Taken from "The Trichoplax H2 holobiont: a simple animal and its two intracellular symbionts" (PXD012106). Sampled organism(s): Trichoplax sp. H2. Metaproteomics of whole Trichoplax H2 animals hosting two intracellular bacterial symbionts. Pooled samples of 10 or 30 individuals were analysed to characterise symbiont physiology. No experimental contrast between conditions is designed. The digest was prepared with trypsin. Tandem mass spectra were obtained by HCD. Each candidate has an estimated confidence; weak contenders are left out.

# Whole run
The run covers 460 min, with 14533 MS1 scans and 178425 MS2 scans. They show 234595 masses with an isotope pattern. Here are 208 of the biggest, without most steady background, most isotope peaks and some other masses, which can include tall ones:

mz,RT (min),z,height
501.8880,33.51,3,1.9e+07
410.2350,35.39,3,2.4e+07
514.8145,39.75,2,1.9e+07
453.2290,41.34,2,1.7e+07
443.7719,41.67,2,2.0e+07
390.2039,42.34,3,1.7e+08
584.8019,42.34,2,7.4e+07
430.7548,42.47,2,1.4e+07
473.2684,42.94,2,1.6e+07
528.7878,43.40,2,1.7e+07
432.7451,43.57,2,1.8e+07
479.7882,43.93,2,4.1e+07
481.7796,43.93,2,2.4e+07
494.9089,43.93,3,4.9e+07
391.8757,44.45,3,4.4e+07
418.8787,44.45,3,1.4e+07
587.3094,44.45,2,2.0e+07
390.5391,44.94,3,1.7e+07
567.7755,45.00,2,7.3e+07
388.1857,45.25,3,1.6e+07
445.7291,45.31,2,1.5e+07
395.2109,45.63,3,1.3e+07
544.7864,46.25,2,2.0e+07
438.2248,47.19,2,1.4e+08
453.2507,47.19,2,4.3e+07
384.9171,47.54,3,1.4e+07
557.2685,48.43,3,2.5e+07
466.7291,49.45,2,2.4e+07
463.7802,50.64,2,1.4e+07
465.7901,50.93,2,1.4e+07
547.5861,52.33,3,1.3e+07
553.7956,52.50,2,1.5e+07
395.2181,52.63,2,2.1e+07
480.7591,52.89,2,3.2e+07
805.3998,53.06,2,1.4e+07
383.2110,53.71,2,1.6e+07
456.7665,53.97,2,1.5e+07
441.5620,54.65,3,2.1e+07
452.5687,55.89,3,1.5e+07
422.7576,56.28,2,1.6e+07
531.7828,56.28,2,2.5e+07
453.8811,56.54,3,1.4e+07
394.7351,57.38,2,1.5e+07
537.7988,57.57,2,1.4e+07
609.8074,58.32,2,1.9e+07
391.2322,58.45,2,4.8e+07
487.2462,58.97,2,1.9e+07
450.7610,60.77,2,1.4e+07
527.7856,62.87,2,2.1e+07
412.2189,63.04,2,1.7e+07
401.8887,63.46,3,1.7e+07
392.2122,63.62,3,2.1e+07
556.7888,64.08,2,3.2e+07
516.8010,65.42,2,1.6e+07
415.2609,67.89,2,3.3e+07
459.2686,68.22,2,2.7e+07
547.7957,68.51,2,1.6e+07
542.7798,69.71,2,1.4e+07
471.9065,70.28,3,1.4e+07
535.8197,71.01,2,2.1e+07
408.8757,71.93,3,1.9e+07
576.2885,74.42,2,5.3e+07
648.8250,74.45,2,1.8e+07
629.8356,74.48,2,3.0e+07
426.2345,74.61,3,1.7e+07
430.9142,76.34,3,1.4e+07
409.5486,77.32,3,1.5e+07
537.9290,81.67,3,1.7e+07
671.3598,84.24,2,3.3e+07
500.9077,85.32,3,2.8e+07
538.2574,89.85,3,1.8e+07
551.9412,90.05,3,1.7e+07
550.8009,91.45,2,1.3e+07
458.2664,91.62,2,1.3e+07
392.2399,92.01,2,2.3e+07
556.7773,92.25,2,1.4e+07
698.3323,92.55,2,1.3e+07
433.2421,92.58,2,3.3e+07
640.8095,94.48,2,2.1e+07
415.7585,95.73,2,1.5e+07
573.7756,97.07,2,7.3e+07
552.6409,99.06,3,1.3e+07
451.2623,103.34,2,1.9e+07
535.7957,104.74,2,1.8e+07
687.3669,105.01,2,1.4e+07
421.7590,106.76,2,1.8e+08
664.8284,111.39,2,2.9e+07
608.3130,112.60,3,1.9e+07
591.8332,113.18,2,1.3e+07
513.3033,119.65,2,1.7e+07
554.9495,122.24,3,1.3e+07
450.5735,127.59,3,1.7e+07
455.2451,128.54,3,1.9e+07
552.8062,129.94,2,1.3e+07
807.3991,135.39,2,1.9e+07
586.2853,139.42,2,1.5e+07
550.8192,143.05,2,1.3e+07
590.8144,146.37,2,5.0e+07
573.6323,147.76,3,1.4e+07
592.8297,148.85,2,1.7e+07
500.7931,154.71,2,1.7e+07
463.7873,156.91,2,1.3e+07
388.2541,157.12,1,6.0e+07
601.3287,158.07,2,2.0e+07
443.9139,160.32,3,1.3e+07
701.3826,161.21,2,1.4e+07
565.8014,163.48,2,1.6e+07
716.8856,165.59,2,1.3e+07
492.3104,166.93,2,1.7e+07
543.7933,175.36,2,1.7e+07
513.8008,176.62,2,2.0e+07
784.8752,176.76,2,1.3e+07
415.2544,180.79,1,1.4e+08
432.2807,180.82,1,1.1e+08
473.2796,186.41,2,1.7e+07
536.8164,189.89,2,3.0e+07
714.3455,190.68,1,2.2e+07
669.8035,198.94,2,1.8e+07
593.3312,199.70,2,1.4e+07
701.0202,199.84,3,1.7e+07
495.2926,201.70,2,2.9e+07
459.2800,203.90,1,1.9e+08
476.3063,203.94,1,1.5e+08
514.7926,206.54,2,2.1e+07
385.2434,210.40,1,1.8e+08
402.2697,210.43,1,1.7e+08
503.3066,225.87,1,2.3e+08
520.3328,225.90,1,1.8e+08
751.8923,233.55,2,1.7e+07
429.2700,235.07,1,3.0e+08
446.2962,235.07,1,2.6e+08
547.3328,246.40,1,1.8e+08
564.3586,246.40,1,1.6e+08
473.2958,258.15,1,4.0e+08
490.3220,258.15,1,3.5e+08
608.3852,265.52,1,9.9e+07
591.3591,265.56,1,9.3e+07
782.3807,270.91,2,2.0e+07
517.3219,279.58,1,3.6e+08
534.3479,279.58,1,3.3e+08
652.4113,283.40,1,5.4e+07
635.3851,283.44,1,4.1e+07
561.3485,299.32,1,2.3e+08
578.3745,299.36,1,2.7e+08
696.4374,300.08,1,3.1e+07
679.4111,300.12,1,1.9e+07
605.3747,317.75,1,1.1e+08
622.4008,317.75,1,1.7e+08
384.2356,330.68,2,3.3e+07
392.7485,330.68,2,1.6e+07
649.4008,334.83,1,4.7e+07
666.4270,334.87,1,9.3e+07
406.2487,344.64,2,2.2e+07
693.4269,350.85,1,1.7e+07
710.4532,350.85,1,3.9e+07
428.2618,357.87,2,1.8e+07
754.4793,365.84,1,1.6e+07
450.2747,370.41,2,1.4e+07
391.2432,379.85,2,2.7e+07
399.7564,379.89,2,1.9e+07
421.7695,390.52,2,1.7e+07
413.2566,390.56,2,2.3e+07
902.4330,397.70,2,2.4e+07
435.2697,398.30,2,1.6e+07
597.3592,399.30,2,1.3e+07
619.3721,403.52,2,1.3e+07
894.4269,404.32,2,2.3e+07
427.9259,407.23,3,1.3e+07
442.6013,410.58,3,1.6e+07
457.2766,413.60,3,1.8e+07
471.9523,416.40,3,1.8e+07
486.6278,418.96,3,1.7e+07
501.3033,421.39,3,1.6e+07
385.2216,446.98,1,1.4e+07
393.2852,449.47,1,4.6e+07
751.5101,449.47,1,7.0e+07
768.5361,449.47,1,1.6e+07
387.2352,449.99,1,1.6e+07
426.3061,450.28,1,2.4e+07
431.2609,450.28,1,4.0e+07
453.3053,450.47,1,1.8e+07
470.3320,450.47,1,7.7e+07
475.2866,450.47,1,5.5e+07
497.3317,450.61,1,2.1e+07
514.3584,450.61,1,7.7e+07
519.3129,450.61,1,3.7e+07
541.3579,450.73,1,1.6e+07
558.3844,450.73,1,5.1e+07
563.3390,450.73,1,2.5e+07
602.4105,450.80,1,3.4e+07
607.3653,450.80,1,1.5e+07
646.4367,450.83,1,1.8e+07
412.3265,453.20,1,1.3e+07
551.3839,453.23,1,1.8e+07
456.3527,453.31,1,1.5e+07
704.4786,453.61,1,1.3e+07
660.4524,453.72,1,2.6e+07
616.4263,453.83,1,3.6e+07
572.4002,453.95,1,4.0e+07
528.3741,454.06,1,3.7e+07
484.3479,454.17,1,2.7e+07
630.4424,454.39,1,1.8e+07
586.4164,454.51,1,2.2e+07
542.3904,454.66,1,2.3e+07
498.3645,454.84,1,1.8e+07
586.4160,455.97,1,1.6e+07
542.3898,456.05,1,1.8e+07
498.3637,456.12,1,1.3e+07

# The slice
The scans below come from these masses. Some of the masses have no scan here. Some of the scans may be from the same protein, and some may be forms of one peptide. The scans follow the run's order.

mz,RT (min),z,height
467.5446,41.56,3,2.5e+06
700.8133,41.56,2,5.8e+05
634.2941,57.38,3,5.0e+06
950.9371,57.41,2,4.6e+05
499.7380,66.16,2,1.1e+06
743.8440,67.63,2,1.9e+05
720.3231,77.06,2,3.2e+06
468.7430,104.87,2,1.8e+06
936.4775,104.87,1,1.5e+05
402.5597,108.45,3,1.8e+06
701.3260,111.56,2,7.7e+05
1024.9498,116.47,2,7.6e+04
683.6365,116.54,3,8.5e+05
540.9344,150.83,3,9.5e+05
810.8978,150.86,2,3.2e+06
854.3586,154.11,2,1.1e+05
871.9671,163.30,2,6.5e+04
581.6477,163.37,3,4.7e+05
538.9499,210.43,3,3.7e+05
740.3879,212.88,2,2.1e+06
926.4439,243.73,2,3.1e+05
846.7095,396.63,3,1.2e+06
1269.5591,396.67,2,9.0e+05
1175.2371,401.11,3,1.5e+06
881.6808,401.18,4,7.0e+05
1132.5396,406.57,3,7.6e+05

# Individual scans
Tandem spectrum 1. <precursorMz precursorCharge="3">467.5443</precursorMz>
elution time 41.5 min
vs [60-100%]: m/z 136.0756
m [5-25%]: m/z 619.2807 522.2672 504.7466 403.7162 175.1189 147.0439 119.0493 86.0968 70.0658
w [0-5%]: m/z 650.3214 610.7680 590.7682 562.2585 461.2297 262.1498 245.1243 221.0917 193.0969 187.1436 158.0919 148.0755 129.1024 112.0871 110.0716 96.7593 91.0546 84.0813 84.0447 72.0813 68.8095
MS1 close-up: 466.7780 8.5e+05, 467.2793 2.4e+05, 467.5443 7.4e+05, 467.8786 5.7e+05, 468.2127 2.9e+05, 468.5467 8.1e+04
ID: YGGDSDRQPYSR
Confidence: 0.99
Source protein: RRM domain-containing protein (TRIADDRAFT_51418, B3RIY8, Trichoplax adhaerens)
Annotated peaks: imm P at 70.0658, imm Q-NH3 at 84.0447, imm R-NH3 at 112.0871, imm Y at 136.0756, y1-NH3+ at 158.0919, y1+ at 175.1189, a2+ at 193.0969, b2+ at 221.0917, y2-NH3+ at 245.1243, y2+ at 262.1498, y6++ at 403.7162, y7++ at 461.2297, y8++ at 504.7466, y4+ at 522.2672, y9++ at 562.2585, y10++ at 590.7682, y11-NH3++ at 610.7680, y11++ at 619.2807, y5+ at 650.3214

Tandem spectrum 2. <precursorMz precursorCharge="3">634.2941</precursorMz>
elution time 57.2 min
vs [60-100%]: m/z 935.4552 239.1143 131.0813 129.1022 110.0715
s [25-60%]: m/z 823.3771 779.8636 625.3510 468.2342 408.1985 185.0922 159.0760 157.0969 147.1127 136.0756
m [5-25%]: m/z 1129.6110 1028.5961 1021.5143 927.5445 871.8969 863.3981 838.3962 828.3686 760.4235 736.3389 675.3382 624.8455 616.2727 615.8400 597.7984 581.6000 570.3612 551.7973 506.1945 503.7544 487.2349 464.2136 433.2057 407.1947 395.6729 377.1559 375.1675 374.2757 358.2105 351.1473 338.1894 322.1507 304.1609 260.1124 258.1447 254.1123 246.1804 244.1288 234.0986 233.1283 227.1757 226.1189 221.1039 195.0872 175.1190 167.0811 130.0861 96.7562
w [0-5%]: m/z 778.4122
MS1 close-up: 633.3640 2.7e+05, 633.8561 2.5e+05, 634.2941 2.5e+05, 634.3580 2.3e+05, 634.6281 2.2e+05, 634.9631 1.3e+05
ID: SAPSSGYGTSAPYNKEER
Confidence: 0.99
Source protein: RRM domain-containing protein (TRIADDRAFT_51418, B3RIY8, Trichoplax adhaerens)
Annotated peaks: a2+ at 131.0813, imm Y at 136.0756, b2+ at 159.0760, y1+ at 175.1190, y2+ at 304.1609, PYN internal at 375.1675, y3+ at 433.2057, y7++ at 468.2342, y8++ at 503.7544, y16+++ at 581.6000, y10++ at 597.7984, y5+ at 675.3382, y13++ at 736.3389, y14++ at 779.8636, y15++ at 823.3771, y6+ at 838.3962, y16-NH3++ at 863.3981, y16++ at 871.8969, y7+ at 935.4552

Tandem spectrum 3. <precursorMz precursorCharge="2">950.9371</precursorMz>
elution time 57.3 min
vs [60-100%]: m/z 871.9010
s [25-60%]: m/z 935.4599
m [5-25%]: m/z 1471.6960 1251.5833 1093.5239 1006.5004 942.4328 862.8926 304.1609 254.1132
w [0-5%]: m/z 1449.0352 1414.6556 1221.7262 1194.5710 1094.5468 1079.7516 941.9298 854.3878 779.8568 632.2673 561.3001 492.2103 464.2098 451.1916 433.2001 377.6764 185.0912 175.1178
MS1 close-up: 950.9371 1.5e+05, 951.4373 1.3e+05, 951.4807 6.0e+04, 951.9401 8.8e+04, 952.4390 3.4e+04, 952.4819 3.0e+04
Same neutral mass as scan 2, at another charge and at about the same time. Shared peaks include that scan's y1+, y2+, y3+, y7+, y14++ and y16++.
ID: SAPSSGYGTSAPYNKEER
Confidence: 0.99
Source protein: RRM domain-containing protein (TRIADDRAFT_51418, B3RIY8, Trichoplax adhaerens)
Annotated peaks: y1+ at 175.1178, PS internal at 185.0912, y2+ at 304.1609, y3+ at 433.2001, PSSGY internal at 492.2103, y4+ at 561.3001, b7-H2O+ at 632.2673, y14++ at 779.8568, y16-H2O++ at 862.8926, y16++ at 871.9010, y7+ at 935.4599, precursor-H2O++ at 941.9298, precursor-NH3++ at 942.4328, y8+ at 1006.5004, y9+ at 1093.5239, y10+ at 1194.5710, y11+ at 1251.5833, y12+ at 1414.6556, y13+ at 1471.6960

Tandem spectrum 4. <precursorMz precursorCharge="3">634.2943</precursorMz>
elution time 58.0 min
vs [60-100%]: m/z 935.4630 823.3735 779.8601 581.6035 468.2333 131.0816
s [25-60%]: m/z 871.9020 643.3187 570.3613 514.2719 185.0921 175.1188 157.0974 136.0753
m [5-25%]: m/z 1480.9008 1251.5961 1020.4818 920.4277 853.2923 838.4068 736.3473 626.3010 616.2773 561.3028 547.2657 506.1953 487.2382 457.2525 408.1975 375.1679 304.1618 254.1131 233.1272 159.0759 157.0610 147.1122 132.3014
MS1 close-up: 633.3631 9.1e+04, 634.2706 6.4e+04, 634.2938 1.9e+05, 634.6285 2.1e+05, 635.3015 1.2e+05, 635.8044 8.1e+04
Same precursor as scan 2. The peaks in common include that scan's y6+, y7+, y7++, y13++, y14++, y15++, y16++ and y16+++.
ID: SAPSSGYGTSAPYNKEER
Confidence: 0.99
Source protein: RRM domain-containing protein (TRIADDRAFT_51418, B3RIY8, Trichoplax adhaerens)
Annotated peaks: a2+ at 131.0816, imm Y at 136.0753, PS-CO internal at 157.0974, b2+ at 159.0759, y1+ at 175.1188, PS internal at 185.0921, y2+ at 304.1618, PYN internal at 375.1679, y7++ at 468.2333, y9++ at 547.2657, y4+ at 561.3028, y16+++ at 581.6035, y11++ at 626.3010, y13++ at 736.3473, y14++ at 779.8601, y15++ at 823.3735, y6+ at 838.4068, y16++ at 871.9020, y7+ at 935.4630, y11+ at 1251.5961

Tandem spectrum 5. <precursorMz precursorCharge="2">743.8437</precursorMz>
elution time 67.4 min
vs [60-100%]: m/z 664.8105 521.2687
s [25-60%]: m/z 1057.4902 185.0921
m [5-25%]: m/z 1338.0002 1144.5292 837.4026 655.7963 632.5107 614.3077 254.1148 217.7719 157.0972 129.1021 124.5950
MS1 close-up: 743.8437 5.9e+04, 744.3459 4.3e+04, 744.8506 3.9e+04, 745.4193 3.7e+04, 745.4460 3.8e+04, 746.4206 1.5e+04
Relative to scan 3, this peptide measures about 414.19 Da lighter. Moved by the same mass, divided by the ion's charge: scan 3's y7+ to 521.2687 (y4+ here), y11+ to 837.4026 (y8+ here), y13+ to 1057.4902 (y10+ here), y16++ to 664.8105 (y13++ here).
ID: SAPSSGYGTSAPYNK
Confidence: 0.90
Source protein: RRM domain-containing protein (TRIADDRAFT_51418, B3RIY8, Trichoplax adhaerens)
Annotated peaks: y1-H2O+ at 129.1021, PS-CO internal at 157.0972, PS internal at 185.0921, y4+ at 521.2687, y13-H2O++ at 655.7963, y13++ at 664.8105, y8+ at 837.4026, y10+ at 1057.4902, y11+ at 1144.5292

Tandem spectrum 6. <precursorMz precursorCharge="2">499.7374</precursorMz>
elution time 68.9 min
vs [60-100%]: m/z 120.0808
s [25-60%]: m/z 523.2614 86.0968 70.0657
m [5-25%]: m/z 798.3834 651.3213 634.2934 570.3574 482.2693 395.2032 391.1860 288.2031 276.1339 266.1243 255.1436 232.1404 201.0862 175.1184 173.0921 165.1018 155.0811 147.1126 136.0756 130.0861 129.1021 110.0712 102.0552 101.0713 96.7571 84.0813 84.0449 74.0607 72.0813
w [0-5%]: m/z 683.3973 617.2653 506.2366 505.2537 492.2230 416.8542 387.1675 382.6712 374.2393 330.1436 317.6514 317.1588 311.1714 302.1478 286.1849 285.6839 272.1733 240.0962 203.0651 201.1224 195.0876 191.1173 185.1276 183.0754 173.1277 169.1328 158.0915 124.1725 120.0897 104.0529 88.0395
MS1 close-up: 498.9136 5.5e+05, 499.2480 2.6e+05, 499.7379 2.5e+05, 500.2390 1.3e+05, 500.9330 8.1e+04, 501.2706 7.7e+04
ID: EAFQQYGR
Confidence: 0.99
Source protein: RRM domain-containing protein (TRIADDRAFT_51418, B3RIY8, Trichoplax adhaerens)
Annotated peaks: imm E-H2O at 84.0449, imm Q at 101.0713, a1+ at 102.0552, imm F at 120.0808, imm Y at 136.0756, y1-NH3+ at 158.0915, a2+ at 173.0921, y1+ at 175.1184, b2-H2O+ at 183.0754, b2+ at 201.0862, y2+ at 232.1404, FQ internal at 276.1339, y5-NH3++ at 317.6514, b3-H2O+ at 330.1436, y6-NH3++ at 391.1860, y3+ at 395.2032, y4-H2O+ at 505.2537, y4-NH3+ at 506.2366, y4+ at 523.2614, y5-NH3+ at 634.2934, y5+ at 651.3213, y6+ at 798.3834
Probable co-eluting peptide: GHAPETSDEPVNLK (3+), giving y1+ at 147.1126, b2+ at 195.0876, b3+ at 266.1243, y3+ at 374.2393, b5+ at 492.2230, y5+ at 570.3574

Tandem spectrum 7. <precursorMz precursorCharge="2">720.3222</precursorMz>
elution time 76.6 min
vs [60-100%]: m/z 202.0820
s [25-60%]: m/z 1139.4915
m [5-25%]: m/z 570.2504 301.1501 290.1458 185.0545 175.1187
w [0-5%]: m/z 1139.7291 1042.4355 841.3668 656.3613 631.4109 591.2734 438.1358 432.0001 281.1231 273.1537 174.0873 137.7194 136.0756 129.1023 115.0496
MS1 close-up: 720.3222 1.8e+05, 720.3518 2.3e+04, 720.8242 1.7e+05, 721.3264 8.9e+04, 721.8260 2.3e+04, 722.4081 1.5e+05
ID: SNVPSNSYSVDDR
Confidence: 0.99
Source protein: RRM domain-containing protein (TRIADDRAFT_51418, B3RIY8, Trichoplax adhaerens)
Annotated peaks: imm Y at 136.0756, a2+ at 174.0873, y1+ at 175.1187, b2-NH3+ at 185.0545, b2+ at 202.0820, a3+ at 273.1537, y2+ at 290.1458, b3+ at 301.1501, y10++ at 570.2504, y5+ at 591.2734, y7+ at 841.3668, y9+ at 1042.4355, y10+ at 1139.4915

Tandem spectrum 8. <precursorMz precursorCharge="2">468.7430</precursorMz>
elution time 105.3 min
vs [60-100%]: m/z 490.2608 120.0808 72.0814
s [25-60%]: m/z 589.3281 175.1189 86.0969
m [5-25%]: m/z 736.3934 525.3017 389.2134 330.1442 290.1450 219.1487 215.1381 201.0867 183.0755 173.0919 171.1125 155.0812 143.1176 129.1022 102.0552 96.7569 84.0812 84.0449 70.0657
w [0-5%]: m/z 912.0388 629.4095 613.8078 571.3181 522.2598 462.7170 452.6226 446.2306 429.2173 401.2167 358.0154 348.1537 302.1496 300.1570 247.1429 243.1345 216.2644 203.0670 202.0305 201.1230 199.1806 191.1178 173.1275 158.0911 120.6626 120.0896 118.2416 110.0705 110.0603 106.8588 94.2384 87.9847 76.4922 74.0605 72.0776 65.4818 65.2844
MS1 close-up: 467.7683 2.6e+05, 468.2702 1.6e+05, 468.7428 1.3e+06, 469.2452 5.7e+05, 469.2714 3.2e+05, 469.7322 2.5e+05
ID: EAFVTVDR
Confidence: 0.99
Source protein: RRM domain-containing protein (TRIADDRAFT_51418, B3RIY8, Trichoplax adhaerens)
Annotated peaks: imm V at 72.0814, imm T at 74.0605, imm E-H2O at 84.0449, a1+ at 102.0552, imm F at 120.0808, y1-NH3+ at 158.0911, a2+ at 173.0919, VT-CO internal at 173.1275, y1+ at 175.1189, b2-H2O+ at 183.0755, b2+ at 201.0867, VT internal at 201.1230, FV-CO internal at 219.1487, FV internal at 247.1429, y2+ at 290.1450, b3-H2O+ at 330.1442, b3+ at 348.1537, y3+ at 389.2134, y4+ at 490.2608, y5-H2O+ at 571.3181, y5+ at 589.3281, y6+ at 736.3934

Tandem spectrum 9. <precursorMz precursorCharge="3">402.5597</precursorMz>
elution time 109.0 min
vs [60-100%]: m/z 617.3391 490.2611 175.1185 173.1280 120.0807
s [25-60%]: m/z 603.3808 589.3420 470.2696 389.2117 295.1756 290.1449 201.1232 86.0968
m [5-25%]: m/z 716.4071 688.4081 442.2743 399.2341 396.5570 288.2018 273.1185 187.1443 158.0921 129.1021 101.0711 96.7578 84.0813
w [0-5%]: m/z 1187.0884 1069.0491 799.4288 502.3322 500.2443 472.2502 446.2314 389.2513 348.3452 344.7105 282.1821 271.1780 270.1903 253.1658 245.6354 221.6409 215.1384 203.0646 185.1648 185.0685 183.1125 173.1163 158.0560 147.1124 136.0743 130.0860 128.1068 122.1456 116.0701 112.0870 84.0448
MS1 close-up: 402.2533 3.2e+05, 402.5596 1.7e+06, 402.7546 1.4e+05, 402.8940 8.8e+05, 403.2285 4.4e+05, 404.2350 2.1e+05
Compared with scan 8, this peptide measures about 269.19 Da heavier. Shared peaks include that scan's y1+, y2+, y3+ and y4+. Shifted by that mass: scan 8's b2+ to 470.2696 (b4+ here), b3+ to 617.3391 (b5+ here).
ID: LREAFVTVDR
Confidence: 0.99
Source protein: RRM domain-containing protein (TRIADDRAFT_51418, B3RIY8, Trichoplax adhaerens)
Annotated peaks: imm E-H2O at 84.0448, imm L/I at 86.0968, imm R-NH3 at 112.0870, imm F at 120.0807, y1-NH3+ at 158.0921, VT-CO internal at 173.1280, y1+ at 175.1185, VT-H2O internal at 183.1125, VT internal at 201.1232, y4++ at 245.6354, b2-NH3+ at 253.1658, b2+ at 270.1903, y2-NH3+ at 273.1185, y2+ at 290.1449, y3+ at 389.2117, precursor-H2O+++ at 396.5570, b3+ at 399.2341, a4+ at 442.2743, b4+ at 470.2696, y4-H2O+ at 472.2502, y4+ at 490.2611, a5+ at 589.3420, b5+ at 617.3391, a6+ at 688.4081, b6+ at 716.4071

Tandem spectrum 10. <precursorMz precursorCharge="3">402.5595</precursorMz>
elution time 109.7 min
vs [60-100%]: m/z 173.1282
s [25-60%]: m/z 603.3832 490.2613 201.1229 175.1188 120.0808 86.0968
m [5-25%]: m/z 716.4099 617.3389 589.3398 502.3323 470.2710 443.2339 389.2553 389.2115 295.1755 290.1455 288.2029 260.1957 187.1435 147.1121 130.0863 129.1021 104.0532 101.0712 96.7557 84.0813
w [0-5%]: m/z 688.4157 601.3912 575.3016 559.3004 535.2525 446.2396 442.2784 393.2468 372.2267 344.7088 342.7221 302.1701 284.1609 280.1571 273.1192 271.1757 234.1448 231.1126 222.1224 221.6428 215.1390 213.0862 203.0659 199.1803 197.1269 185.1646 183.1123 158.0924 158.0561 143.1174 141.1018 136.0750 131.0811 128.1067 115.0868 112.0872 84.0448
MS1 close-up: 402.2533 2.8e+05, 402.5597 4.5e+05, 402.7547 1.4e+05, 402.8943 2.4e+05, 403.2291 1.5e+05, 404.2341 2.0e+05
Same precursor as scan 9. The peaks in common include scan 9's b4+, b5+, b6+, y1+, y2+, y3+ and y4+.
ID: LREAFVTVDR
Confidence: 0.99
Source protein: RRM domain-containing protein (TRIADDRAFT_51418, B3RIY8, Trichoplax adhaerens)
Annotated peaks: imm E-H2O at 84.0448, imm L/I at 86.0968, imm R-NH3 at 112.0872, imm F at 120.0808, y1-NH3+ at 158.0924, y1+ at 175.1188, y2-NH3+ at 273.1192, y2+ at 290.1455, y3+ at 389.2115, a4+ at 442.2784, b4+ at 470.2710, y4+ at 490.2613, b5+ at 617.3389, a6+ at 688.4157, b6+ at 716.4099

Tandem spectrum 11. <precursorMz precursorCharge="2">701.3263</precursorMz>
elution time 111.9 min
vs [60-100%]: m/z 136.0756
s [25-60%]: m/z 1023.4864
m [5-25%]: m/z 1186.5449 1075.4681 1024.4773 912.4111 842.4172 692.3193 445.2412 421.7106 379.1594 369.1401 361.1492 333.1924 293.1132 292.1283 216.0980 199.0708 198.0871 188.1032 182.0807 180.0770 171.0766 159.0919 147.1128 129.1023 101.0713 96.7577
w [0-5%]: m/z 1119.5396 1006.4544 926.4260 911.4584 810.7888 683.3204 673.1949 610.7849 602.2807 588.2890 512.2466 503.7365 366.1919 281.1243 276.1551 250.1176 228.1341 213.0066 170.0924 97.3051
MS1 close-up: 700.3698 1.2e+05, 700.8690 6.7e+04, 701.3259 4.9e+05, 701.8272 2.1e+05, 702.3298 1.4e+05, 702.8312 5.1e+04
ID: QSYPARPEYQY
Confidence: 0.90
Source protein: RRM domain-containing protein (TRIADDRAFT_51418, B3RIY8, Trichoplax adhaerens)
Annotated peaks: a1+ at 101.0713, imm Y at 136.0756, y1+ at 182.0807, a2+ at 188.1032, b2-H2O+ at 198.0871, b2-NH3+ at 199.0708, b2+ at 216.0980, y2-H2O+ at 292.1283, y2-NH3+ at 293.1132, b3-H2O+ at 361.1492, b3+ at 379.1594, y8-NH3++ at 503.7365, y8++ at 512.2466, b10++ at 610.7849, precursor-H2O++ at 692.3193, b8-NH3+ at 912.4111, y7+ at 926.4260, y8-NH3+ at 1006.4544, y8+ at 1023.4864, b9-NH3+ at 1075.4681, y9+ at 1186.5449

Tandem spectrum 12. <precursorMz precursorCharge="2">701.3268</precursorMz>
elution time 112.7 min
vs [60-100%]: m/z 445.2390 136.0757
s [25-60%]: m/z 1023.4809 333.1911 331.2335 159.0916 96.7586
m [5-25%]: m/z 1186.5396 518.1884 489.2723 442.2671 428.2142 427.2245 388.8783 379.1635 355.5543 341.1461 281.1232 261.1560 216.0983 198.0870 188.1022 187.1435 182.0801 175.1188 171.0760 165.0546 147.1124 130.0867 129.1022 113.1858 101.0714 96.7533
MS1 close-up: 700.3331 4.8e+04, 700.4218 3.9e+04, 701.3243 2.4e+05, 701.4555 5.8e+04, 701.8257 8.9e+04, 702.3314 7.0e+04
The same precursor as scan 11. Shared peaks include scan 11's b2+, b3+, y1+, y8+ and y9+.
ID: QSYPARPEYQY
Confidence: 0.90
Source protein: RRM domain-containing protein (TRIADDRAFT_51418, B3RIY8, Trichoplax adhaerens)
Annotated peaks: a1+ at 101.0714, imm Y at 136.0757, y1+ at 182.0801, a2+ at 188.1022, b2-H2O+ at 198.0870, b2+ at 216.0983, b3+ at 379.1635, y8+ at 1023.4809, y9+ at 1186.5396

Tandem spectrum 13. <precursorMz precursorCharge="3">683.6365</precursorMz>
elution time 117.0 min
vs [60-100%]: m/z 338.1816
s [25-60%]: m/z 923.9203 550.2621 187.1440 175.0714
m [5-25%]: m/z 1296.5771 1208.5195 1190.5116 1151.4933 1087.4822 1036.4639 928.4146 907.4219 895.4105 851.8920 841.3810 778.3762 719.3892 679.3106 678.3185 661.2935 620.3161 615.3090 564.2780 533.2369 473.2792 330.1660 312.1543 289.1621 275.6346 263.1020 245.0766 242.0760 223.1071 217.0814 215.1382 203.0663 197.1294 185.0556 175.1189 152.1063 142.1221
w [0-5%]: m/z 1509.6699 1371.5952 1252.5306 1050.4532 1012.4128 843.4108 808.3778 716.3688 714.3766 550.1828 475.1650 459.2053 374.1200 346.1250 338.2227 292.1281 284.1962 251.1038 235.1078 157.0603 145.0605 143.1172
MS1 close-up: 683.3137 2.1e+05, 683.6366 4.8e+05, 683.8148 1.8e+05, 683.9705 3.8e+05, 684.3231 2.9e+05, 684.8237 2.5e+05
ID: DSGSSYRPEAASYQPDYR
Confidence: 0.99
Source protein: RRM domain-containing protein (TRIADDRAFT_51418, B3RIY8, Trichoplax adhaerens)
Annotated peaks: SG internal at 145.0605, a2+ at 175.0714, y1+ at 175.1189, b2-H2O+ at 185.0556, b2+ at 203.0663, SY-CO internal at 223.1071, b3-H2O+ at 242.0760, SY internal at 251.1038, y4++ at 275.6346, YQ internal at 292.1281, y2+ at 338.1816, y4-NH3+ at 533.2369, y4+ at 550.2621, y5-NH3+ at 661.2935, y5+ at 678.3185, y13++ at 808.3778, y6+ at 841.3810, y14++ at 851.8920, y15++ at 895.4105, y16++ at 923.9203, y7+ at 928.4146, b10+ at 1050.4532, b12-H2O+ at 1190.5116, b12+ at 1208.5195, y11+ at 1296.5771
Probable co-eluting peptide: FDSGNQVM[+15.9949]AIGGR (2+), giving b2+ at 263.1020, y3+ at 289.1621, y5+ at 473.2792, y6+ at 620.3161, y7+ at 719.3892

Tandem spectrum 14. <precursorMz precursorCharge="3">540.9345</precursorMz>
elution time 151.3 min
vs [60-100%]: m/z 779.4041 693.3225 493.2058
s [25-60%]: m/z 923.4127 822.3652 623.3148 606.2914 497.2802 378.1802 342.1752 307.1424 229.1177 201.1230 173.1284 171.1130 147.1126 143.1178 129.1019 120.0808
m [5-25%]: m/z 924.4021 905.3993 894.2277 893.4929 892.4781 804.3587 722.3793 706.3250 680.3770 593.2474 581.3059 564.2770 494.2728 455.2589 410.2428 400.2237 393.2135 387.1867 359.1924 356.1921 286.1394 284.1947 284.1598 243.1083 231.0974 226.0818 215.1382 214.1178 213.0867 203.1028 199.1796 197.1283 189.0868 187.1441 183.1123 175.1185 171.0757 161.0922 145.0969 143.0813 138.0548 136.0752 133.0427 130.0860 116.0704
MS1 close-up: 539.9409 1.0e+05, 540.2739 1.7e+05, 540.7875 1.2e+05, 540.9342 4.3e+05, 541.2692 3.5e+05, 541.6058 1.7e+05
ID: VNQIGSVTESIDAC[+57.0215]K
Confidence: 0.99
Source protein: Enolase (TRIADDRAFT_37880, B3RZY5, Trichoplax adhaerens)
Annotated peaks: y1-H2O+ at 129.1019, y1-NH3+ at 130.0860, imm C(cam) at 133.0427, y1+ at 147.1126, b2+ at 214.1178, y2+ at 307.1424, b3+ at 342.1752, NQI internal at 356.1921, y3+ at 378.1802, SIDA internal at 387.1867, b4+ at 455.2589, y4+ at 493.2058, b5-H2O+ at 494.2728, b6-H2O+ at 581.3059, y5+ at 606.2914, b7-H2O+ at 680.3770, y6+ at 693.3225, y7-H2O+ at 804.3587, y7+ at 822.3652, y8-H2O+ at 905.3993, y8+ at 923.4127

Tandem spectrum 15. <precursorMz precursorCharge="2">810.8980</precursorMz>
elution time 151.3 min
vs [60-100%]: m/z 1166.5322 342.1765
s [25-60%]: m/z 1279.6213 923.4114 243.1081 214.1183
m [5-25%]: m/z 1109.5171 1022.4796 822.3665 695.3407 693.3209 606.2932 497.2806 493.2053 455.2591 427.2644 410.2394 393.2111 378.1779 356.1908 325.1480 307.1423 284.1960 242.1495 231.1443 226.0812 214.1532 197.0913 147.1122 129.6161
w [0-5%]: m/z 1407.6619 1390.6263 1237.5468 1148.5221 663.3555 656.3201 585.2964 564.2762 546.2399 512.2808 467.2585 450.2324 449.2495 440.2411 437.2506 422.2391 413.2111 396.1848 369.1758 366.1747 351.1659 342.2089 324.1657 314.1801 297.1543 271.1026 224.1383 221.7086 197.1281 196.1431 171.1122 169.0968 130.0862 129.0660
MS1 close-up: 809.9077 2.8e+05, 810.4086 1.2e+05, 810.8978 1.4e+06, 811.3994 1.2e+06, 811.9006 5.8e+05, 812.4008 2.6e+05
Same neutral mass as scan 14, in a different charge state and at about the same time. Shared peaks include that scan's y1+, y2+, y3+, y4+, y5+, y6+, y7+ and y8+.
ID: VNQIGSVTESIDAC[+57.0215]K
Confidence: 0.99
Source protein: Enolase (TRIADDRAFT_37880, B3RZY5, Trichoplax adhaerens)
Annotated peaks: y1-NH3+ at 130.0862, y1+ at 147.1122, IG internal at 171.1122, b2-NH3+ at 197.0913, b2+ at 214.1183, QI-CO internal at 214.1532, QI internal at 242.1495, NQ internal at 243.1081, y2+ at 307.1423, a3+ at 314.1801, b3-H2O+ at 324.1657, b3-NH3+ at 325.1480, b3+ at 342.1765, NQI internal at 356.1908, y3+ at 378.1779, NQIG internal at 413.2111, a4+ at 427.2644, b4-H2O+ at 437.2506, b4+ at 455.2591, y4+ at 493.2053, b5+ at 512.2808, y5+ at 606.2932, y6+ at 693.3209, y13-H2O++ at 695.3407, y7+ at 822.3665, y8+ at 923.4114, y9+ at 1022.4796, y10+ at 1109.5171, y11-H2O+ at 1148.5221, y11+ at 1166.5322, y12+ at 1279.6213, y13+ at 1407.6619

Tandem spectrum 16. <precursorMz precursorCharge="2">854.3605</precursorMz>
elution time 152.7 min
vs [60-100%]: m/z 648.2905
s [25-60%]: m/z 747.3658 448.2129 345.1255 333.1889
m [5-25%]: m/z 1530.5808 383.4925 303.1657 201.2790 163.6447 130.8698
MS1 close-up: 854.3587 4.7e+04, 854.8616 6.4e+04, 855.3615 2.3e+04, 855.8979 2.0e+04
ID: [+42.0106]-MNGEETQEVAEDGTR
Confidence: 0.90
Source protein: RRM domain-containing protein (TRIADDRAFT_51418, B3RIY8, Trichoplax adhaerens)
Annotated peaks: y3+ at 333.1889, b3+ at 345.1255, y4+ at 448.2129, y6+ at 648.2905, y7+ at 747.3658

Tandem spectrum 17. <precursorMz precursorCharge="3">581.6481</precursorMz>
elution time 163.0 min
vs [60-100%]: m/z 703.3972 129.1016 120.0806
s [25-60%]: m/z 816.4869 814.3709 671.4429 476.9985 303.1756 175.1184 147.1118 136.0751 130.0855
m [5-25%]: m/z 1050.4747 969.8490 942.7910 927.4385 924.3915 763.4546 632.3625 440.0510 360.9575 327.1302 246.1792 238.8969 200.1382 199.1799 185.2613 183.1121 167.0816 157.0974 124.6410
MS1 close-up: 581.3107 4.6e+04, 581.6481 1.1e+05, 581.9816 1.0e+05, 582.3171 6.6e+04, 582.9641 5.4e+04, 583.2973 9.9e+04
ID: KSNASPDNLLAGSELVK
Confidence: 0.90
Source protein: Enolase (TRIADDRAFT_37880, B3RZY5, Trichoplax adhaerens)
Annotated peaks: y1-H2O+ at 129.1016, y1-NH3+ at 130.0855, y1+ at 147.1118, y2+ at 246.1792, PDN internal at 327.1302, y6+ at 632.3625, y7+ at 703.3972, b8+ at 814.3709, y8+ at 816.4869, b9+ at 927.4385

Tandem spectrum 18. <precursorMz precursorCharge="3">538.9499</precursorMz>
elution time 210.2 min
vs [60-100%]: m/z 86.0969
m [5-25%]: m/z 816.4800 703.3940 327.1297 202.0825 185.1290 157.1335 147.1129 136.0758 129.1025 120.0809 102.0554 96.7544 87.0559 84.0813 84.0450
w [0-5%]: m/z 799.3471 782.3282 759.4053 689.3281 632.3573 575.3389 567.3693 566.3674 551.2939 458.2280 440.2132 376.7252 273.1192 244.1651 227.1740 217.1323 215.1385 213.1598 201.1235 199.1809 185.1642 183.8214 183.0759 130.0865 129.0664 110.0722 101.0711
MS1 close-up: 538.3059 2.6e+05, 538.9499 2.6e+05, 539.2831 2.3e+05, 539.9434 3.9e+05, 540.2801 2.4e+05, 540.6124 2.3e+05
Against scan 17, the neutral mass is about 128.09 Da lighter. The peaks in common include scan 17's y1+, y6+, y7+ and y8+. Shifted by that mass: that scan's b9+ to 799.3471 (b8+ here).
ID: SNASPDNLLAGSELVK
Confidence: 0.90
Source protein: Enolase (TRIADDRAFT_37880, B3RZY5, Trichoplax adhaerens)
Annotated peaks: imm E-H2O at 84.0450, imm K-NH3 at 84.0813, imm L/I at 86.0969, imm N at 87.0559, AG-CO internal at 101.0711, imm E at 102.0554, AG internal at 129.0664, y1-H2O+ at 129.1025, y1-NH3+ at 130.0865, y1+ at 147.1129, LA-CO internal at 157.1335, LA internal at 185.1290, LV-CO internal at 185.1642, LL-CO internal at 199.1809, b2+ at 202.0825, LV internal at 213.1598, LL internal at 227.1740, b3+ at 273.1192, PDN internal at 327.1297, PDNL internal at 440.2132, y5+ at 575.3389, y6+ at 632.3573, y7+ at 703.3940, b8-NH3+ at 782.3282, b8+ at 799.3471, y8+ at 816.4800

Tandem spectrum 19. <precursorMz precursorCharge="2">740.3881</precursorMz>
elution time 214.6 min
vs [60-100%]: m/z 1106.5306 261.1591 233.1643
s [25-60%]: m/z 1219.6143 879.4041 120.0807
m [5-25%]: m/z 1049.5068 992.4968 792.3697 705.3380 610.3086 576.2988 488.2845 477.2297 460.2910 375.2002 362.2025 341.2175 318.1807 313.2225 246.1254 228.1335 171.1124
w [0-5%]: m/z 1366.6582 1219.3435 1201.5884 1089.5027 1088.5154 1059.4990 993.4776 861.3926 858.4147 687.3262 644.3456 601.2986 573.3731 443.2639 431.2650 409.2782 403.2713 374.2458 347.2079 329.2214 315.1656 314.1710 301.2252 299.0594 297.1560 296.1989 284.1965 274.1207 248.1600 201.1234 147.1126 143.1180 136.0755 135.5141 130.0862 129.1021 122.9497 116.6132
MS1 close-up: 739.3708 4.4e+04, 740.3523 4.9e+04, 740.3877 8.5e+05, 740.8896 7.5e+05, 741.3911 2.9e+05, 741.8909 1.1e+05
ID: LFIGGLSSEVDNTK
Confidence: 0.99
Source protein: RRM domain-containing protein (TRIADDRAFT_51418, B3RIY8, Trichoplax adhaerens)
Annotated peaks: imm F at 120.0807, y1-H2O+ at 129.1021, y1-NH3+ at 130.0862, IG-CO internal at 143.1180, y1+ at 147.1126, IG internal at 171.1124, LS internal at 201.1234, IGG internal at 228.1335, a2+ at 233.1643, y2+ at 248.1600, b2+ at 261.1591, GGLS internal at 315.1656, FIG internal at 318.1807, IGGL internal at 341.2175, y3+ at 362.2025, b3+ at 374.2458, FIGG internal at 375.2002, a4+ at 403.2713, b4+ at 431.2650, a5+ at 460.2910, y4+ at 477.2297, b5+ at 488.2845, y5+ at 576.2988, y12-H2O++ at 601.2986, y12++ at 610.3086, y6-H2O+ at 687.3262, y6+ at 705.3380, y7+ at 792.3697, y8-H2O+ at 861.3926, y8+ at 879.4041, y9+ at 992.4968, y10+ at 1049.5068, y11-H2O+ at 1088.5154, y11-NH3+ at 1089.5027, y11+ at 1106.5306, y12+ at 1219.6143

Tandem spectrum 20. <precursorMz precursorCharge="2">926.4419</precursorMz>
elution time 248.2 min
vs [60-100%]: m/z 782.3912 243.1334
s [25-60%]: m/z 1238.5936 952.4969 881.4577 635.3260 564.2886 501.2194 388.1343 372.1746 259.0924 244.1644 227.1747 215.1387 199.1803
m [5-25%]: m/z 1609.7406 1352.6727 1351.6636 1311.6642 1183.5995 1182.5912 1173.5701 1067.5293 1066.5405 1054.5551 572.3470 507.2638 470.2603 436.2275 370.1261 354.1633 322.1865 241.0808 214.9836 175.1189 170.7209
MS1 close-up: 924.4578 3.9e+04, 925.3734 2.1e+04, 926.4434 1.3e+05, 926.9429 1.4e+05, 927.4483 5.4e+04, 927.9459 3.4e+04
ID: IEEELGDNAVFAGANFR
Confidence: 0.90
Source protein: Enolase (TRIADDRAFT_37880, B3RZY5, Trichoplax adhaerens)
Annotated peaks: y1+ at 175.1189, a2+ at 215.1387, EE-H2O internal at 241.0808, b2+ at 243.1334, EE internal at 259.0924, y2+ at 322.1865, b3-H2O+ at 354.1633, EEE-H2O internal at 370.1261, b3+ at 372.1746, EEE internal at 388.1343, y3+ at 436.2275, b4+ at 501.2194, y4+ at 507.2638, y5+ at 564.2886, y6+ at 635.3260, y7+ at 782.3912, y8+ at 881.4577, y9+ at 952.4969, y10+ at 1066.5405, y12+ at 1238.5936, y13+ at 1351.6636, y13+ M+1 at 1352.6727, y15+ at 1609.7406

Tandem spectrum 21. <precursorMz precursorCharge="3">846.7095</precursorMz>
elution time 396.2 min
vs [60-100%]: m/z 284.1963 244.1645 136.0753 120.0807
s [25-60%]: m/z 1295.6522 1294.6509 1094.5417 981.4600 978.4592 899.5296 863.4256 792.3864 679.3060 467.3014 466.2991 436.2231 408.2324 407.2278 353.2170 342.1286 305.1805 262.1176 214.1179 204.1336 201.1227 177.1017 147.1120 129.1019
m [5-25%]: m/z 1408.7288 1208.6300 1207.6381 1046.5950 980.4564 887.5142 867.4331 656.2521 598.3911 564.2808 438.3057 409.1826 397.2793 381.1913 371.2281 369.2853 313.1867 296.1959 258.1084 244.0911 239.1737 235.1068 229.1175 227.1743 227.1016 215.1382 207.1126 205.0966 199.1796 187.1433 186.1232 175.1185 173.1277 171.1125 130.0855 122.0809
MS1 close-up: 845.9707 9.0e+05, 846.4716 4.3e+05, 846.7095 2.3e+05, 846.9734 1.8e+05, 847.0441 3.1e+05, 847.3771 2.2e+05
ID: GFGFVSFYDPEDAQDAIDQMTGK
Confidence: 0.99
Source protein: RRM domain-containing protein (TRIADDRAFT_51418, B3RIY8, Trichoplax adhaerens)
Annotated peaks: imm F at 120.0807, y1-H2O+ at 129.1019, y1-NH3+ at 130.0855, imm Y at 136.0753, y1+ at 147.1120, a2+ at 177.1017, y2-H2O+ at 186.1232, y2+ at 204.1336, b2+ at 205.0966, b3+ at 262.1176, y3+ at 305.1805, DPE internal at 342.1286, a4+ at 381.1913, b4+ at 409.1826, y4+ at 436.2231, y5+ at 564.2808, PEDAQD internal at 656.2521, y6+ at 679.3060, y7+ at 792.3864, y8+ at 863.4256, y9+ at 978.4592
Probable co-eluting peptide: LGILSILDEESIYPK (2+), giving b2+ at 171.1125, y2+ at 244.1645, b3+ at 284.1963, b4+ at 397.2793, y3+ at 407.2278, y8+ at 980.4564

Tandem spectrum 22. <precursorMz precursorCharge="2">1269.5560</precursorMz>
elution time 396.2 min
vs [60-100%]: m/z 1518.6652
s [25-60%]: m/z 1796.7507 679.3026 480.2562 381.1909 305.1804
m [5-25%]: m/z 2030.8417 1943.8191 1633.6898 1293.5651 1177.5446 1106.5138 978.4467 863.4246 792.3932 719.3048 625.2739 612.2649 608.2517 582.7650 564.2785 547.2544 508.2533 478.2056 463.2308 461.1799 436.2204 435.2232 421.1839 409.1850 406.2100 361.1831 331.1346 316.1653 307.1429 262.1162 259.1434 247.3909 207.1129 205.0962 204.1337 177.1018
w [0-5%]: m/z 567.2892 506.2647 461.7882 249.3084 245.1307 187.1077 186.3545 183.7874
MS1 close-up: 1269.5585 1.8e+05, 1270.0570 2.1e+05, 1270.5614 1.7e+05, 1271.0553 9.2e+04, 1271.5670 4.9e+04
The same neutral mass as scan 21, at another charge and at about the same time. The peaks in common include that scan's y2+, y3+, y4+, y5+, y6+, y7+, y8+ and y9+.
ID: GFGFVSFYDPEDAQDAIDQMTGK
Confidence: 0.99
Source protein: RRM domain-containing protein (TRIADDRAFT_51418, B3RIY8, Trichoplax adhaerens)
Annotated peaks: a2+ at 177.1018, y2-NH3+ at 187.1077, y2+ at 204.1337, b2+ at 205.0962, b3+ at 262.1162, y3+ at 305.1804, a4+ at 381.1909, b4+ at 409.1850, y4+ at 436.2204, a5+ at 480.2562, b5+ at 508.2533, y5-NH3+ at 547.2544, y5+ at 564.2785, y6+ at 679.3026, y7+ at 792.3932, y8+ at 863.4246, y9+ at 978.4467, y10+ at 1106.5138, y11+ at 1177.5446, y14+ at 1518.6652, y15+ at 1633.6898, y16+ at 1796.7507, y17+ at 1943.8191, y18+ at 2030.8417

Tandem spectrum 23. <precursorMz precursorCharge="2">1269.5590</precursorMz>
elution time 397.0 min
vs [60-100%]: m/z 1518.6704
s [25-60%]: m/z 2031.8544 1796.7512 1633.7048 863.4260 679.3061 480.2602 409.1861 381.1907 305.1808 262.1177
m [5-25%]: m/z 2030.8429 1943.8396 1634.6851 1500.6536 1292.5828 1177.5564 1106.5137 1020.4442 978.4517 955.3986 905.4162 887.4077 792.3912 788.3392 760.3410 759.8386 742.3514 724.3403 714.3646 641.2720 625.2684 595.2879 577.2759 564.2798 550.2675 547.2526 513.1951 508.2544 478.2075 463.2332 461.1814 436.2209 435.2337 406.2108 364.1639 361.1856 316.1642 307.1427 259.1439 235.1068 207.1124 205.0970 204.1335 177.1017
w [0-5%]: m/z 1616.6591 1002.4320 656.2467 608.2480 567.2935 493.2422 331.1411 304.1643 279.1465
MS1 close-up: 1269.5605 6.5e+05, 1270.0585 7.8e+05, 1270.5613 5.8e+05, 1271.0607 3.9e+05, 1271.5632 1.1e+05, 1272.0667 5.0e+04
The same neutral mass as scan 21, at another charge. Recurring here: scan 21's y2+, y3+, y4+, y5+, y6+, y7+, y8+ and y9+.
ID: GFGFVSFYDPEDAQDAIDQMTGK
Confidence: 0.99
Source protein: RRM domain-containing protein (TRIADDRAFT_51418, B3RIY8, Trichoplax adhaerens)
Annotated peaks: a2+ at 177.1017, y2+ at 204.1335, b2+ at 205.0970, SF-CO internal at 207.1124, SF internal at 235.1068, b3+ at 262.1177, GFV internal at 304.1643, y3+ at 305.1808, a4+ at 381.1907, b4+ at 409.1861, y4+ at 436.2209, a5+ at 480.2602, b5+ at 508.2544, SFYD internal at 513.1951, y5-NH3+ at 547.2526, y5+ at 564.2798, a6+ at 567.2935, b6-H2O+ at 577.2759, b6+ at 595.2879, PEDAQD internal at 656.2467, y6+ at 679.3061, b7-H2O+ at 724.3403, b7+ at 742.3514, y14++ at 759.8386, y14++ M+1 at 760.3410, y7+ at 792.3912, y8+ at 863.4260, b8-H2O+ at 887.4077, b8+ at 905.4162, y9+ at 978.4517, b9-H2O+ at 1002.4320, b9+ at 1020.4442, y10+ at 1106.5137, y11+ at 1177.5564, y12+ at 1292.5828, y14-H2O+ at 1500.6536, y14+ at 1518.6704, y15-NH3+ at 1616.6591, y15+ at 1633.7048, y16+ at 1796.7512, y17+ at 1943.8396, y18+ at 2030.8429, y18+ M+1 at 2031.8544

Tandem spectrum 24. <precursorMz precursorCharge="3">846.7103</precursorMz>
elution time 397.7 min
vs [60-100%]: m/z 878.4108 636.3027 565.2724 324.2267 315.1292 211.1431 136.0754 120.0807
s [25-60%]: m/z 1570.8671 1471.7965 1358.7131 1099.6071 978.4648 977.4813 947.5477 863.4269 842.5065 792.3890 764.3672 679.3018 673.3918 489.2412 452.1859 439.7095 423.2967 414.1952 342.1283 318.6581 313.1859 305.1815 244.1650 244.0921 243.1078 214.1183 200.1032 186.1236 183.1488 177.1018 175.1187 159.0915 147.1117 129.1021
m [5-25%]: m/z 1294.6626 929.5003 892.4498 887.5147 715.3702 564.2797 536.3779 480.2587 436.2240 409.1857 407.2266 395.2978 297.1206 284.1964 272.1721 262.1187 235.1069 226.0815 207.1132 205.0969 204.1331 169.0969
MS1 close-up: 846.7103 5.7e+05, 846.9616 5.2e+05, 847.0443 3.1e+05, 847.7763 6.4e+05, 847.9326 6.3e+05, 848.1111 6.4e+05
Same precursor as scan 21. Recurring here: that scan's y2+, y3+, y4+, y5+, y6+, y7+, y8+ and y9+.
ID: GFGFVSFYDPEDAQDAIDQMTGK
Confidence: 0.99
Source protein: RRM domain-containing protein (TRIADDRAFT_51418, B3RIY8, Trichoplax adhaerens)
Annotated peaks: imm F at 120.0807, y1-H2O+ at 129.1021, imm Y at 136.0754, y1+ at 147.1117, a2+ at 177.1018, y2-H2O+ at 186.1236, y2+ at 204.1331, b2+ at 205.0969, b3+ at 262.1187, y3+ at 305.1815, DAQ internal at 315.1292, DPE internal at 342.1283, b4+ at 409.1857, y4+ at 436.2240, y5+ at 564.2797, y6+ at 679.3018, y7+ at 792.3890, y8+ at 863.4269, y9+ at 978.4648

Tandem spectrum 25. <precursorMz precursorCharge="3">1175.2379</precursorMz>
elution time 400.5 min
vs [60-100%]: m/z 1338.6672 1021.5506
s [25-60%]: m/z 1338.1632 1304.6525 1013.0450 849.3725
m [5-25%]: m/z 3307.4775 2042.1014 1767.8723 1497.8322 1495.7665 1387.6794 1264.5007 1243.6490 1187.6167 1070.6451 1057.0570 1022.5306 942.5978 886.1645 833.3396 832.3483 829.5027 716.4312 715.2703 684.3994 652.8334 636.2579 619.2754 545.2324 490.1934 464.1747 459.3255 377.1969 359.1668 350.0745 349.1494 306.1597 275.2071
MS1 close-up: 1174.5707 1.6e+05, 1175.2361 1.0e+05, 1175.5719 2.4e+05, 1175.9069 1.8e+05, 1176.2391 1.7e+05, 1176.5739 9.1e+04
ID: YGQDATNVGDEGGFAPNFADGGEALQLLQEAIKK
Confidence: 0.90
Source protein: Enolase (TRIADDRAFT_37880, B3RZY5, Trichoplax adhaerens)
Annotated peaks: y2+ at 275.2071, b3+ at 349.1494, PNF internal at 359.1668, y4+ at 459.3255, b4+ at 464.1747, PNFAD internal at 545.2324, b6+ at 636.2579, y6+ at 716.4312, y7+ at 829.5027, b8-NH3+ at 832.3483, b8+ at 849.3725, y8+ at 942.5978, y19-NH3++ at 1013.0450, y19++ at 1021.5506, y20++ at 1057.0570, y9+ at 1070.6451, y23++ at 1187.6167, y24-NH3++ at 1243.6490, b13+ at 1264.5007, y26++ at 1338.1632, y26++ M+1 at 1338.6672, y27++ at 1387.6794, y14+ at 1497.8322, y19+ at 2042.1014

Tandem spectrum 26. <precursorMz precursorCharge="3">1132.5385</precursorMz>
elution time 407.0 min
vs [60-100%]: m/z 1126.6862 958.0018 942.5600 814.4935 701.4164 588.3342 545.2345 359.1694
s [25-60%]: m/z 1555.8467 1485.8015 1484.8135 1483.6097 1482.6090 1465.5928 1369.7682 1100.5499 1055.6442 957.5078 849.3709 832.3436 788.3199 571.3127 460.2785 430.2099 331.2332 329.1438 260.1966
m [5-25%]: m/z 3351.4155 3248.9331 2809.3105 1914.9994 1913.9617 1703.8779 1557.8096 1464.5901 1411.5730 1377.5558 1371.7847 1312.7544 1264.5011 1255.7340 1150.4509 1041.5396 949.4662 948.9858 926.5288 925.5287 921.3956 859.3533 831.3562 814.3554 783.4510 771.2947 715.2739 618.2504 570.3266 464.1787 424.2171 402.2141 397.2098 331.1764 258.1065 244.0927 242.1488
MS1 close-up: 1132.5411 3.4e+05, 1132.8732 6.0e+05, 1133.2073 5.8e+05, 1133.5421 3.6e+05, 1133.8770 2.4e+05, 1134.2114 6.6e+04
Compared with scan 25, this peptide measures about 128.10 Da lighter. Shared peaks include that scan's b4+, b8+ and b13+. Shifted by that mass: scan 25's y4+ to 331.2332 (y3+ here), y6+ to 588.3342 (y5+ here), y7+ to 701.4164 (y6+ here), y8+ to 814.4935 (y7+ here), y9+ to 942.5600 (y8+ here).
ID: YGQDATNVGDEGGFAPNFADGGEALQLLQEAIK
Confidence: 0.99
Source protein: Enolase (TRIADDRAFT_37880, B3RZY5, Trichoplax adhaerens)
Annotated peaks: LQ internal at 242.1488, QD internal at 244.0927, QE internal at 258.1065, y2+ at 260.1966, QEA internal at 329.1438, y3+ at 331.2332, PNF internal at 359.1694, FAPN internal at 430.2099, y4+ at 460.2785, b4+ at 464.1787, PNFAD internal at 545.2345, y5-H2O+ at 570.3266, y5-NH3+ at 571.3127, y5+ at 588.3342, b6-H2O+ at 618.2504, y6+ at 701.4164, y7+ at 814.4935, b8-H2O+ at 831.3562, b8-NH3+ at 832.3436, b8+ at 849.3709, y8-NH3+ at 925.5287, y8-NH3+ M+1 at 926.5288, y8+ at 942.5600, y18-NH3++ at 948.9858, y18++ at 957.5078, y18++ M+1 at 958.0018, y9+ at 1055.6442, y10+ at 1126.6862, b11+ at 1150.4509, y11+ at 1255.7340, b13+ at 1264.5011, y12+ at 1312.7544, y13+ at 1369.7682, b14+ at 1411.5730, b15-H2O+ at 1464.5901, b15-NH3+ at 1465.5928, b15+ at 1482.6090, b15+ M+1 at 1483.6097, y14+ at 1484.8135, y15+ at 1555.8467, y18+ at 1913.9617

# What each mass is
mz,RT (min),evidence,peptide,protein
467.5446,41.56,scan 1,YGGDSDRQPYSR,RRM domain-containing protein (B3RIY8)
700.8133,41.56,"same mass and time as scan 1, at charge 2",YGGDSDRQPYSR,RRM domain-containing protein (B3RIY8)
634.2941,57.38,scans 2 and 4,SAPSSGYGTSAPYNKEER,RRM domain-containing protein (B3RIY8)
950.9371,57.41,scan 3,SAPSSGYGTSAPYNKEER,RRM domain-containing protein (B3RIY8)
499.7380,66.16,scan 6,EAFQQYGR,RRM domain-containing protein (B3RIY8)
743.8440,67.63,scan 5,SAPSSGYGTSAPYNK,RRM domain-containing protein (B3RIY8)
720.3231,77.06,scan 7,SNVPSNSYSVDDR,RRM domain-containing protein (B3RIY8)
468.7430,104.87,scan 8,EAFVTVDR,RRM domain-containing protein (B3RIY8)
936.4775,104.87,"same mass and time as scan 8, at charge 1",EAFVTVDR,RRM domain-containing protein (B3RIY8)
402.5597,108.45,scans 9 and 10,LREAFVTVDR,RRM domain-containing protein (B3RIY8)
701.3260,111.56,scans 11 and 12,QSYPARPEYQY,RRM domain-containing protein (B3RIY8)
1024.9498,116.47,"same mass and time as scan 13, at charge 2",DSGSSYRPEAASYQPDYR,RRM domain-containing protein (B3RIY8)
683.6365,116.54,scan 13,DSGSSYRPEAASYQPDYR,RRM domain-containing protein (B3RIY8)
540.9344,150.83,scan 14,VNQIGSVTESIDAC[+57.0215]K,Enolase (B3RZY5)
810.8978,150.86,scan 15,VNQIGSVTESIDAC[+57.0215]K,Enolase (B3RZY5)
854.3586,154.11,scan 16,[+42.0106]-MNGEETQEVAEDGTR,RRM domain-containing protein (B3RIY8)
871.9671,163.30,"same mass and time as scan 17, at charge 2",KSNASPDNLLAGSELVK,Enolase (B3RZY5)
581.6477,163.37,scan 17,KSNASPDNLLAGSELVK,Enolase (B3RZY5)
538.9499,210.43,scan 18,SNASPDNLLAGSELVK,Enolase (B3RZY5)
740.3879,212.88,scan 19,LFIGGLSSEVDNTK,RRM domain-containing protein (B3RIY8)
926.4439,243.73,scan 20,IEEELGDNAVFAGANFR,Enolase (B3RZY5)
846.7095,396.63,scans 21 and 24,GFGFVSFYDPEDAQDAIDQMTGK,RRM domain-containing protein (B3RIY8)
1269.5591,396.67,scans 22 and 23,GFGFVSFYDPEDAQDAIDQMTGK,RRM domain-containing protein (B3RIY8)
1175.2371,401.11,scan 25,YGQDATNVGDEGGFAPNFADGGEALQLLQEAIKK,Enolase (B3RZY5)
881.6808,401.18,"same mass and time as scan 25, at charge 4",YGQDATNVGDEGGFAPNFADGGEALQLLQEAIKK,Enolase (B3RZY5)
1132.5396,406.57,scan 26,YGQDATNVGDEGGFAPNFADGGEALQLLQEAIK,Enolase (B3RZY5)

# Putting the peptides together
- Scans 1, 2, 3, 4, 5, 6, 7, 8, 9, 10, 11, 12, 13, 16, 19, 21, 22, 23 and 24: 12 peptides of RRM domain-containing protein (TRIADDRAFT_51418, B3RIY8, Trichoplax adhaerens). These scans cover residues 1-29, 32-49, 56-78, 158-169, 173-208, 235-247 and 320-330 of its 330 residues.
- Scans 14, 15, 17, 18, 20, 25 and 26: 6 peptides of Enolase (TRIADDRAFT_37880, B3RZY5, Trichoplax adhaerens). These scans cover residues 204-237, 267-283, 349-363 and 418-434 of its 436 residues.